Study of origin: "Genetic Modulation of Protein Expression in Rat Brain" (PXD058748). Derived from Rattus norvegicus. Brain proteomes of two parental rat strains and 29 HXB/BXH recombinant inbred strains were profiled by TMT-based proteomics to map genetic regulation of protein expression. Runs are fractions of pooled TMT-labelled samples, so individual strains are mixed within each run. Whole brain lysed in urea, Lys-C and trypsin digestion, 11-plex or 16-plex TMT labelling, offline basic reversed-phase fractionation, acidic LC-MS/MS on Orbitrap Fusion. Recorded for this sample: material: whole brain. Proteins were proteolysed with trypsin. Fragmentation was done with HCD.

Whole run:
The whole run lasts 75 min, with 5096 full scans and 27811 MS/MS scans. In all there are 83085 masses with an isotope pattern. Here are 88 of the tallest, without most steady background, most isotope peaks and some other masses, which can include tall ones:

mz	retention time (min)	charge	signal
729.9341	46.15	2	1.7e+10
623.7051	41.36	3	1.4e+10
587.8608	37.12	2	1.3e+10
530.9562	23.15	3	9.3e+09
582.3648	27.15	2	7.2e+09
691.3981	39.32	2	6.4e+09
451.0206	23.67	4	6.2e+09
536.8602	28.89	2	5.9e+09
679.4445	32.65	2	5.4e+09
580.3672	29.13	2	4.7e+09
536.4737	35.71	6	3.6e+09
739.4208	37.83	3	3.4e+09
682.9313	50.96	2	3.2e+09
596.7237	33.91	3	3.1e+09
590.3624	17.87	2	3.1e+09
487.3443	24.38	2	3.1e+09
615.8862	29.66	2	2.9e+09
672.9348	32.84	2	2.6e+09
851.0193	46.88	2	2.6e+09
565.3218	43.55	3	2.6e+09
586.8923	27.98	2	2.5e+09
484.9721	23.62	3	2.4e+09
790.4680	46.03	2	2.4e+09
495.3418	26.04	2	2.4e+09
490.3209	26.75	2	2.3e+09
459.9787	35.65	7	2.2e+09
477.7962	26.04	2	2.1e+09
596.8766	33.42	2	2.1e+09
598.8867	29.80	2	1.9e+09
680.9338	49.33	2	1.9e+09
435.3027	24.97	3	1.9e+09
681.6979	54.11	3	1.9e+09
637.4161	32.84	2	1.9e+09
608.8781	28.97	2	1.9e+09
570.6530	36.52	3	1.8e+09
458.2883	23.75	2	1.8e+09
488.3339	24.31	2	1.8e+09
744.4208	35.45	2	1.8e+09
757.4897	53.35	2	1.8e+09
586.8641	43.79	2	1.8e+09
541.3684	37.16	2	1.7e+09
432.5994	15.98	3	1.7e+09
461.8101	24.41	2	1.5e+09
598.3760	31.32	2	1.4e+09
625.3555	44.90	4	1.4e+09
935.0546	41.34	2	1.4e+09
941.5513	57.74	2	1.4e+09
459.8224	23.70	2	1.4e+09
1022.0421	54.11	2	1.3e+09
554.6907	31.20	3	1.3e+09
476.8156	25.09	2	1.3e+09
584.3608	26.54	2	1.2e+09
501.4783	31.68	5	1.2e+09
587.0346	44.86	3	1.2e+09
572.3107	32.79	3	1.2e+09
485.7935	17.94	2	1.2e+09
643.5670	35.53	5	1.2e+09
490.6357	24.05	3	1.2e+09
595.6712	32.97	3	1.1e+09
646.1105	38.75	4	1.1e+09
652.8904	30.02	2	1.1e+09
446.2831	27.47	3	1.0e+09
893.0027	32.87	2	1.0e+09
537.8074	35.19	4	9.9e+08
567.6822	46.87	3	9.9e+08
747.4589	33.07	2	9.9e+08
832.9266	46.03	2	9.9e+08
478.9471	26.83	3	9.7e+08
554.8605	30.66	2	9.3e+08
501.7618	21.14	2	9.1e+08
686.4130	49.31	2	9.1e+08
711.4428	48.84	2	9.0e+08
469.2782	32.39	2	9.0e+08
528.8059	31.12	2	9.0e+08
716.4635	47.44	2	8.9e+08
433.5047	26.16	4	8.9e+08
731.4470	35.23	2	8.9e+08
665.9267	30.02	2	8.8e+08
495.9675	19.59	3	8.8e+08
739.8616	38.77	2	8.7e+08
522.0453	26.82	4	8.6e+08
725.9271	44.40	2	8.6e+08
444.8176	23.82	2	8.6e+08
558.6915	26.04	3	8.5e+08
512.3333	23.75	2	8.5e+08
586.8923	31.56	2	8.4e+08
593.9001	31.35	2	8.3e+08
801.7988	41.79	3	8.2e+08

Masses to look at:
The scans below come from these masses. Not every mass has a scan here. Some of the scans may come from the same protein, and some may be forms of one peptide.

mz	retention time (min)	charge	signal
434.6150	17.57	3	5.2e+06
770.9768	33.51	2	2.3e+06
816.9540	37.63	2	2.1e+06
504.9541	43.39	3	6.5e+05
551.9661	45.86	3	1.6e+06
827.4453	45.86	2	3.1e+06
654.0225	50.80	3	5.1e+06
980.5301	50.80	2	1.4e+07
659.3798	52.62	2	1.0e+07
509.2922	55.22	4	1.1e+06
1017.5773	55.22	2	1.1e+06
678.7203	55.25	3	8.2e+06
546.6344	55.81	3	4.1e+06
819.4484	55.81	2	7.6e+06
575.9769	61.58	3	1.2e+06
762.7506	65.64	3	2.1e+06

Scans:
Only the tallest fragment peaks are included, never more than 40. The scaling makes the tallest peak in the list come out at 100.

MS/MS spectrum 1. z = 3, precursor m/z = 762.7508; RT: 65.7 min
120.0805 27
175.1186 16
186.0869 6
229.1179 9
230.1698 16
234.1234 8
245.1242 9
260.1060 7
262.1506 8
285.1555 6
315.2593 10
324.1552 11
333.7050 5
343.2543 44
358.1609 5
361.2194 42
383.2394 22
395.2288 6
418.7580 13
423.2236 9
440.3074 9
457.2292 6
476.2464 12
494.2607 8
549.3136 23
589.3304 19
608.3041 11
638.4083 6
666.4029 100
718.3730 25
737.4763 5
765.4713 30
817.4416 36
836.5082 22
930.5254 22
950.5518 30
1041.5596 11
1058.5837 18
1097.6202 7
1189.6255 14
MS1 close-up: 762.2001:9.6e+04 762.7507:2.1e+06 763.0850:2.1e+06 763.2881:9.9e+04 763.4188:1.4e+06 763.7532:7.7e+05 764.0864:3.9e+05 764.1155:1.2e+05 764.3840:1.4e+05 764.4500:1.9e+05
Annotated peaks: y1 +R (175.1186), y2 +S (262.1506), y3 +V (361.2194), y4 +D (476.2464), y5 +L (589.3304), y6 +E (718.3730), y7 +V (817.4416), y8 +L (930.5254), y9 +Q (1058.5837), y10 +M (1189.6255), b1 +[+229.1629]-L (343.2543), b2 +P (440.3074), b4 +PE (666.4029), b5 +V (765.4713), b6 +A (836.5082), b7 +N (950.5518), b8 +F (1097.6202), y2-NH3 (245.1242), y9-NH3 (1041.5596), a1 (315.2593), a4 (638.4083), a5 (737.4763), int. AN (186.0869), int. EV (229.1179), int. MQ (260.1060), int. VAN (285.1555), int. PPE (324.1552), int. ELD (358.1609), int. PPEV (423.2236), int. VELD (457.2292), int. PPEVA (494.2607), int. PPEVAN (608.3041), F immonium (120.0805), intact tag (230.1698)
Proposed sequence: [+229.1629]-LPPEVANFMQLVELDVSR [near certain]

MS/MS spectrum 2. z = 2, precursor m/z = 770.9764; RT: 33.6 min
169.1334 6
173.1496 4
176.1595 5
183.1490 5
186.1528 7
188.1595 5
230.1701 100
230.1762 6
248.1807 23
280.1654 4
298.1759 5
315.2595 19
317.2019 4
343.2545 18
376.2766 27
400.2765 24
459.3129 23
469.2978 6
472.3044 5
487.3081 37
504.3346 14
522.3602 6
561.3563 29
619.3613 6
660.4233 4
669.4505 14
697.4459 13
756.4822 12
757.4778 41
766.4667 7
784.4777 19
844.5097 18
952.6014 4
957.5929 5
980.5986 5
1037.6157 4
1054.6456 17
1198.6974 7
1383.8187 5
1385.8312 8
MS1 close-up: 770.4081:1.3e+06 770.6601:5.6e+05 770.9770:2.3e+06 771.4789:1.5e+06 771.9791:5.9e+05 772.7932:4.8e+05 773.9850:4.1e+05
Annotated peaks: y1 +K[+229.1629] (376.2766), y2 +Q (504.3346), y3 +G (561.3563), y4 +V (660.4233), y5 +P (757.4778), y6 +S (844.5097), y7 +L (957.5929), y8 +P (1054.6456), y10 +GS (1198.6974), b1 +[+229.1629]-L (343.2545), b2 +G (400.2765), b3 +S (487.3081), b5 +PL (697.4459), b6 +S (784.4777), b8 +PV (980.5986), b9 +G (1037.6157), b3-H2O (469.2978), b6-H2O (766.4667), a1 (315.2595), a3 (459.3129), a5 (669.4505), a6 (756.4822), a8 (952.6014), int. SPL-H2O (280.1654), int. SPL (298.1759), intact tag (230.1701)
Proposed sequence: [+229.1629]-LGSPLSPVGQK[+229.1629] [near certain]

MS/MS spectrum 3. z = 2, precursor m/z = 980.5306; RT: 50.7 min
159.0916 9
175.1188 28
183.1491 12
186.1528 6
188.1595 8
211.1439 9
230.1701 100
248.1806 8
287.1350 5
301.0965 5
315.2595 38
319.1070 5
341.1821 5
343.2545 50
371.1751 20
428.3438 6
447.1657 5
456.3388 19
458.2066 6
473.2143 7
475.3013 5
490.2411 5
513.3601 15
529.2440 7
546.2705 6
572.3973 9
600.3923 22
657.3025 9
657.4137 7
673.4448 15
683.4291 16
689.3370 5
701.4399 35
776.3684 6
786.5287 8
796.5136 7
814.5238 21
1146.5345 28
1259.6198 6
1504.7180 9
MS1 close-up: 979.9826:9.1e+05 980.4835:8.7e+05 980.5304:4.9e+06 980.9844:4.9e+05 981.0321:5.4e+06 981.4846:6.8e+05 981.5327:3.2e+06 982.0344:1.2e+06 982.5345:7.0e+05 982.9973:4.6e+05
Annotated peaks: y1 +R (175.1188), y3 +WE (490.2411), y5 +AQ (689.3370), y6 +S (776.3684), y9 +PLC[+57.0215] (1146.5345), y10 +I (1259.6198), y13 +GST (1504.7180), b1 +[+229.1629]-L (343.2545), b2 +L (456.3388), b3 +G (513.3601), b4 +S (600.3923), b5 +T (701.4399), b6 +I (814.5238), y2-NH3 (287.1350), y3-NH3 (473.2143), b5-H2O (683.4291), b6-H2O (796.5136), a1 (315.2595), a2 (428.3438), a4 (572.3973), a5 (673.4448), a6 (786.5287), int. IP-CO (183.1491), int. IP (211.1439), int. C[+57.0215]SA-H2O (301.0965), int. C[+57.0215]SA (319.1070), int. PLC[+57.0215] (371.1751), int. C[+57.0215]SAQ (447.1657), int. PLC[+57.0215]S (458.2066), int. PLC[+57.0215]SA (529.2440), int. PLC[+57.0215]SAQ (657.3025), W immonium (159.0916), intact tag (230.1701)
Proposed sequence: [+229.1629]-LLGSTIPLC[+57.0215]SAQWER [near certain]

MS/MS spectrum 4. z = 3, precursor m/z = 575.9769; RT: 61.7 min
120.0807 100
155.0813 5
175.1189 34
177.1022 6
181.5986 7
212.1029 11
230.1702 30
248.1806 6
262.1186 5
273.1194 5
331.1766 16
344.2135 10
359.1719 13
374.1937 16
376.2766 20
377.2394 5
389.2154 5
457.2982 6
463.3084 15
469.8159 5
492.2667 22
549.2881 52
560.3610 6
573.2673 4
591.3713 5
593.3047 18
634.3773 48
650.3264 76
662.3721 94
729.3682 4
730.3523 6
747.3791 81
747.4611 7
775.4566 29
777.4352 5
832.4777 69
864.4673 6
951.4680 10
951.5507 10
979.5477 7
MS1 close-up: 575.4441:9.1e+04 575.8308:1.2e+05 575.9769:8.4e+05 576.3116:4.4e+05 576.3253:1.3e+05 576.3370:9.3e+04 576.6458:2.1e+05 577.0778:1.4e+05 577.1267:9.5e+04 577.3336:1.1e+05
Annotated peaks: y1 +R (175.1189), y3 +VD (389.2154), y5 +GF (593.3047), y6 +G (650.3264), y7 +P (747.3791), y7^2+ (374.1937), y9 +GF (951.4680), b1 +[+229.1629]-F (377.2394), b2 +D (492.2667), b3 +G (549.2881), b4 +L (662.3721), b5 +L (775.4566), b6 +G (832.4777), b7 +F (979.5477), y2-NH3 (273.1194), y7-H2O (729.3682), y7-NH3 (730.3523), a4 (634.3773), a5 (747.4611), a7 (951.5507), int. PG (155.0813), int. PGG (212.1029), int. GGF (262.1186), int. GFPG (359.1719), int. PGGFVD (573.2673), F immonium (120.0807), intact tag (230.1702)
Proposed sequence: [+229.1629]-FDGLLGFPGGFVDR [near certain]

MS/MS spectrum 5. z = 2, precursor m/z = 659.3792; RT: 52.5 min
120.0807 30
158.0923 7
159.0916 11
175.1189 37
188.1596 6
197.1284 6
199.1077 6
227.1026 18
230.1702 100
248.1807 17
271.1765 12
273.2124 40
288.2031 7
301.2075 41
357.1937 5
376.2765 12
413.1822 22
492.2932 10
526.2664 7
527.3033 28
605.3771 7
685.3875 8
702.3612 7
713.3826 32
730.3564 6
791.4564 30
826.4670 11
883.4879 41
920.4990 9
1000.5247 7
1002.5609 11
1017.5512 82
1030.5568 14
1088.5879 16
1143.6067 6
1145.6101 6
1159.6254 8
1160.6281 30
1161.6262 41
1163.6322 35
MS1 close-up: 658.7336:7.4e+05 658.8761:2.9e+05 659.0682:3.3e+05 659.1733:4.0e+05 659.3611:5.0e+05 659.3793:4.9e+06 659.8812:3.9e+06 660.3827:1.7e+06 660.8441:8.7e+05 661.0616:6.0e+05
Annotated peaks: y1 +R (175.1189), y2 +I (288.2031), y4 +GF (492.2932), y5 +L (605.3771), y6 +W (791.4564), y7 +E (920.4990), y8 +P (1017.5512), b1 +[+229.1629]-A (301.2075), b3 +PE (527.3033), b4 +W (713.3826), b5 +L (826.4670), b6 +G (883.4879), b7 +F (1030.5568), y1-NH3 (158.0923), y2-NH3 (271.1765), y8-NH3 (1000.5247), a1 (273.2124), a4 (685.3875), a7 (1002.5609), int. PE-CO (199.1077), int. PE (227.1026), int. WLG (357.1937), int. PEW (413.1822), int. PEWL (526.2664), int. PEWLGF (730.3564), F immonium (120.0807), W immonium (159.0916), intact tag (230.1702)
Proposed sequence: [+229.1629]-APEWLGFIR [near certain]

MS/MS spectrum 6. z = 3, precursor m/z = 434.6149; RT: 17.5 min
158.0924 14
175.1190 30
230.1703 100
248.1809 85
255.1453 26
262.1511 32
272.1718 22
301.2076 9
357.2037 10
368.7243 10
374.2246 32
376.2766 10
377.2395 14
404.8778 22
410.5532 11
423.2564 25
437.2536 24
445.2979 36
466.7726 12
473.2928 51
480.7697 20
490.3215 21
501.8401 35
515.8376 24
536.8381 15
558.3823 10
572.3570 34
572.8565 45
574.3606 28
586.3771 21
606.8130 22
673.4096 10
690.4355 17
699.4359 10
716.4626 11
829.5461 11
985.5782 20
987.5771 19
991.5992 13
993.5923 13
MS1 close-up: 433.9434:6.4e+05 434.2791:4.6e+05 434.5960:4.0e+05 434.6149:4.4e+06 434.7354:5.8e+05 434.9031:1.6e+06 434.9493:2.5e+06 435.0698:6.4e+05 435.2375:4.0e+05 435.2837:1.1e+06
Annotated peaks: y1 +R (175.1190), y2 +P (272.1718), y4 +SK[+229.1629] (716.4626), y5 +L (829.5461), b2 +[+229.1629]-GS (374.2246), b3 +V (473.2928), b4 +L (586.3771), b5 +S (673.4096), b6^2+ +K[+229.1629] (515.8376), y1-NH3 (158.0924), y2-NH3 (255.1453), y4-NH3 (699.4359), a3 (445.2979), a4 (558.3823), intact tag (230.1703)
Proposed sequence: [+229.1629]-GSVLSK[+229.1629]PR [near certain]

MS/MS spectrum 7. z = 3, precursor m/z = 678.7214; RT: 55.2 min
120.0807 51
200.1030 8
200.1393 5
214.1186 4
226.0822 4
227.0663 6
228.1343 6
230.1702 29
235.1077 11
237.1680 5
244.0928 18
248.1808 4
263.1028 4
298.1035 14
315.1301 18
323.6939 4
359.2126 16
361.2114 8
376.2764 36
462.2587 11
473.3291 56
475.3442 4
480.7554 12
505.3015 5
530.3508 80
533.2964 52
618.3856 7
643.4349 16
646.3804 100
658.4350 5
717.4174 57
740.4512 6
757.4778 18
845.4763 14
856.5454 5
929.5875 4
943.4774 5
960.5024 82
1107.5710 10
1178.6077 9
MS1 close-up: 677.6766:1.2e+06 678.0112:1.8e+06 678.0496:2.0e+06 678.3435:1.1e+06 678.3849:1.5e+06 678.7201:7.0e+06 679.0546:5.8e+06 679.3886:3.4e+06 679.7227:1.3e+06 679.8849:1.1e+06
Annotated peaks: y1 +K[+229.1629] (376.2764), y2 +P (473.3291), y2^2+ (237.1680), y3 +G (530.3508), y4 +L (643.4349), y5 +N (757.4778), y6 +V (856.5454), b1 +[+229.1629]-M (361.2114), b2 +T (462.2587), b3 +A (533.2964), b4 +L (646.3804), b5 +A (717.4174), b6 +Q (845.4763), b7 +D (960.5024), b8 +F (1107.5710), b9 +A (1178.6077), y5-NH3 (740.4512), b7-NH3 (943.4774), a3 (505.3015), a4 (618.3856), int. AQ (200.1030), int. NL-CO (200.1393), int. VN (214.1186), int. NL (228.1343), int. DF-CO (235.1077), int. QD (244.0928), int. DF (263.1028), int. AQD (315.1301), F immonium (120.0807), intact tag (230.1702)
Proposed sequence: [+229.1629]-MTALAQDFAVNLGPK[+229.1629] [near certain]

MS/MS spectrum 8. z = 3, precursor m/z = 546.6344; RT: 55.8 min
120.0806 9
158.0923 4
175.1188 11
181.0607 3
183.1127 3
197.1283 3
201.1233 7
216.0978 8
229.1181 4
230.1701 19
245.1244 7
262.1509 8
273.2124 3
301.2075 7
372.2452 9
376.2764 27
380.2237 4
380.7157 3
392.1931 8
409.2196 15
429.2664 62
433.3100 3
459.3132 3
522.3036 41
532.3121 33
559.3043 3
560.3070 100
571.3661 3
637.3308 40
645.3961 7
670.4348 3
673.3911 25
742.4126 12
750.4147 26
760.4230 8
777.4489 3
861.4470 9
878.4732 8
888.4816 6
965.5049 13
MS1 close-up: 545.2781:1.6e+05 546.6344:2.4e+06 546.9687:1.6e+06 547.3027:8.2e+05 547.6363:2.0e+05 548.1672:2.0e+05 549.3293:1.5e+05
Annotated peaks: y1 +R (175.1188), y2 +S (262.1509), y3 +F (409.2196), y4 +L (522.3036), y5 +D (637.3308), y6 +L (750.4147), y7 +Q (878.4732), y8 +S (965.5049), b1 +[+229.1629]-A (301.2075), b2 +A (372.2452), b3 +G (429.2664), b4 +M (560.3070), b5 +L (673.3911), b6 +S (760.4230), b7 +Q (888.4816), y1-NH3 (158.0923), y2-NH3 (245.1244), y3-NH3 (392.1931), y7-NH3 (861.4470), b6-H2O (742.4126), a1 (273.2124), a4 (532.3121), a5 (645.3961), int. LS-H2O (183.1127), int. LS (201.1233), int. SQ (216.0978), int. LD (229.1181), F immonium (120.0806), intact tag (230.1701)
Proposed sequence: [+229.1629]-AAGMLSQLDLFSR [near certain]

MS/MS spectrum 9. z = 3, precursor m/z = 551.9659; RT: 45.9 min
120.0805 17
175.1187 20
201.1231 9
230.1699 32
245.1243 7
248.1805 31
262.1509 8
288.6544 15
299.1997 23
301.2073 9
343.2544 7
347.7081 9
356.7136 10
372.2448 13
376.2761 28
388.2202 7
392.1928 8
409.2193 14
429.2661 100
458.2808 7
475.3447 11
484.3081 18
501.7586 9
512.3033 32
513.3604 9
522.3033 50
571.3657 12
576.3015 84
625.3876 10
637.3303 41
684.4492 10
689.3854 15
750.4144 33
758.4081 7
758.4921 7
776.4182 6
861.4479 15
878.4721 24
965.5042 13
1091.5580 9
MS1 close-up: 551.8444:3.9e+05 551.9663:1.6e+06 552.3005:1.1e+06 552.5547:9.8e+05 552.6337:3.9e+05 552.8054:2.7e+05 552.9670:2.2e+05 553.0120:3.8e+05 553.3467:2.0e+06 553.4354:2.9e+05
Relative to scan 8, this peptide measures about 15.99 Da heavier. Shared peaks include scan 8's y1, y2, y3, y4, y5, y6, y7 and y8. Moved by the same mass: that scan's b4 to 576.3015, b5 to 689.3854, b6 to 776.4182.
Annotated peaks: y1 +R (175.1187), y2 +S (262.1509), y3 +F (409.2193), y4 +L (522.3033), y5 +D (637.3303), y6 +L (750.4144), y7 +Q (878.4721), y8 +S (965.5042), b1 +[+229.1629]-A (301.2073), b2 +A (372.2448), b3 +G (429.2661), b4 +M[+15.9949] (576.3015), b5 +L (689.3854), b6 +S (776.4182), y2-NH3 (245.1243), y3-NH3 (392.1928), y7-NH3 (861.4479), b4-CH4SO (512.3033), b5-CH4SO (625.3876), b6-H2O (758.4081), int. LS (201.1231), F immonium (120.0805), intact tag (230.1699)
Proposed sequence: [+229.1629]-AAGM[+15.9949]LSQLDLFSR [near certain]

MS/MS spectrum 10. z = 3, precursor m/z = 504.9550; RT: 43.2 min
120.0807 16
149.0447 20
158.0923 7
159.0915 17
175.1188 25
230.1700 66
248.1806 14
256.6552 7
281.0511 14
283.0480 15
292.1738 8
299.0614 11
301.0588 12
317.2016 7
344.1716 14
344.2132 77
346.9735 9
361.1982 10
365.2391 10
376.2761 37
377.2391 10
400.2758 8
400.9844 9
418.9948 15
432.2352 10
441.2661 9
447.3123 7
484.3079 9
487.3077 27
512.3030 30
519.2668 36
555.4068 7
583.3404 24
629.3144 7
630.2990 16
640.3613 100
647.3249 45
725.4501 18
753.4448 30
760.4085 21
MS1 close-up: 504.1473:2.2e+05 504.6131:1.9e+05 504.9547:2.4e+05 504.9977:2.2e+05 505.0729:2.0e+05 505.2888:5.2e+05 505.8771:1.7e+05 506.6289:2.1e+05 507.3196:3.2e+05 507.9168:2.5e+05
Annotated peaks: y1 +R (175.1188), y2 +W (361.1982), y3 +A (432.2352), y4 +S (519.2668), y5 +Q (647.3249), y6 +I (760.4085), b1 +[+229.1629]-N (344.2132), b2 +P (441.2661), b3 +A (512.3030), b4 +A (583.3404), b5 +G (640.3613), b6 +L (753.4448), y1-NH3 (158.0923), y2-NH3 (344.1716), y5-H2O (629.3144), y5-NH3 (630.2990), a3 (484.3079), a6 (725.4501), W immonium (159.0915), intact tag (230.1700)
Proposed sequence: [+229.1629]-NPAAGLIQSAWR [near certain]

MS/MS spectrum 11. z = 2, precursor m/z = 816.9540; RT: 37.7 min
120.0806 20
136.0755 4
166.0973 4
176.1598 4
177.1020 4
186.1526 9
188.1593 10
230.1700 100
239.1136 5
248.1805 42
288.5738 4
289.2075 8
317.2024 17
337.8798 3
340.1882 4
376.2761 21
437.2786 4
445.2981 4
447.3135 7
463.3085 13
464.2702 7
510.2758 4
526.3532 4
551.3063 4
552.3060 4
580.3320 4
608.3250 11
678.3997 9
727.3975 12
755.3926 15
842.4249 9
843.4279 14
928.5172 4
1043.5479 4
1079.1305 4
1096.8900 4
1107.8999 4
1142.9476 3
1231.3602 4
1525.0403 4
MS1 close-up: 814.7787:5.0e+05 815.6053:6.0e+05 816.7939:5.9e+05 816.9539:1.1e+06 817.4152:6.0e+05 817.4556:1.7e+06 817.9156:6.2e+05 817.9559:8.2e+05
Annotated peaks: y1 +K[+229.1629] (376.2761), y2 +S (463.3085), y4 +SQ (678.3997), b1 +[+229.1629]-S (317.2024), b2 +F (464.2702), b3 +S (551.3063), b4 +G (608.3250), b5 +F (755.3926), b6 +S (842.4249), y2-H2O (445.2981), a1 (289.2075), a4 (580.3320), a5 (727.3975), F immonium (120.0806), intact tag (230.1700)
Proposed sequence: [+229.1629]-SFSGFSISQSK[+229.1629] [near certain]

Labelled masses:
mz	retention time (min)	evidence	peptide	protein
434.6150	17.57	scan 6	[+229.1629]-GSVLSK[+229.1629]PR	Kcnq2
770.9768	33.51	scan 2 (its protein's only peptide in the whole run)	[+229.1629]-LGSPLSPVGQK[+229.1629]	Dnajc28 (rests on one peptide)
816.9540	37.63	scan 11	[+229.1629]-SFSGFSISQSK[+229.1629]	Kcnq2
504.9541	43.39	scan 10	[+229.1629]-NPAAGLIQSAWR	Kcnq2
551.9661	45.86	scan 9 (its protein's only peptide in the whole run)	[+229.1629]-AAGM[+15.9949]LSQLDLFSR	Igbp1 (rests on one peptide)
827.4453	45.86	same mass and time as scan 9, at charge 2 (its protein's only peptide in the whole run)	[+229.1629]-AAGM[+15.9949]LSQLDLFSR	Igbp1 (rests on one peptide)
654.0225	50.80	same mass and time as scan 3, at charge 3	[+229.1629]-LLGSTIPLC[+57.0215]SAQWER	Cpt1a
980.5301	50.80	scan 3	[+229.1629]-LLGSTIPLC[+57.0215]SAQWER	Cpt1a
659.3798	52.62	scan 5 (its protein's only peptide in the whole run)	[+229.1629]-APEWLGFIR	RCG21092 (A6KDI1) (rests on one peptide)
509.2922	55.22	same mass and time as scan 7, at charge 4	[+229.1629]-MTALAQDFAVNLGPK[+229.1629]	Cpt1a
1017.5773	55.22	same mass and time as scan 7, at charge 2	[+229.1629]-MTALAQDFAVNLGPK[+229.1629]	Cpt1a
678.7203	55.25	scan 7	[+229.1629]-MTALAQDFAVNLGPK[+229.1629]	Cpt1a
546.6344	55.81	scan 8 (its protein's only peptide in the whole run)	[+229.1629]-AAGMLSQLDLFSR	Igbp1 (rests on one peptide)
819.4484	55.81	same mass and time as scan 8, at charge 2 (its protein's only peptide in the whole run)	[+229.1629]-AAGMLSQLDLFSR	Igbp1 (rests on one peptide)
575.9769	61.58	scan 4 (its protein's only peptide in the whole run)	[+229.1629]-FDGLLGFPGGFVDR	Nudt16l1 (rests on one peptide)
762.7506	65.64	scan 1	[+229.1629]-LPPEVANFMQLVELDVSR	Scrib

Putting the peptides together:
- Scans 3 and 7: 2 peptides of Carnitine O-palmitoyltransferase 1, liver isoform (Cpt1a, P32198). These scans cover residues 202-216 and 296-310 of its 773 residues.
- Scans 6, 10 and 11: 3 peptides of Potassium voltage-gated channel subfamily KQT member 2 (Kcnq2, O88943). These scans cover residues 51-58, 334-345 and 781-791 of its 852 residues.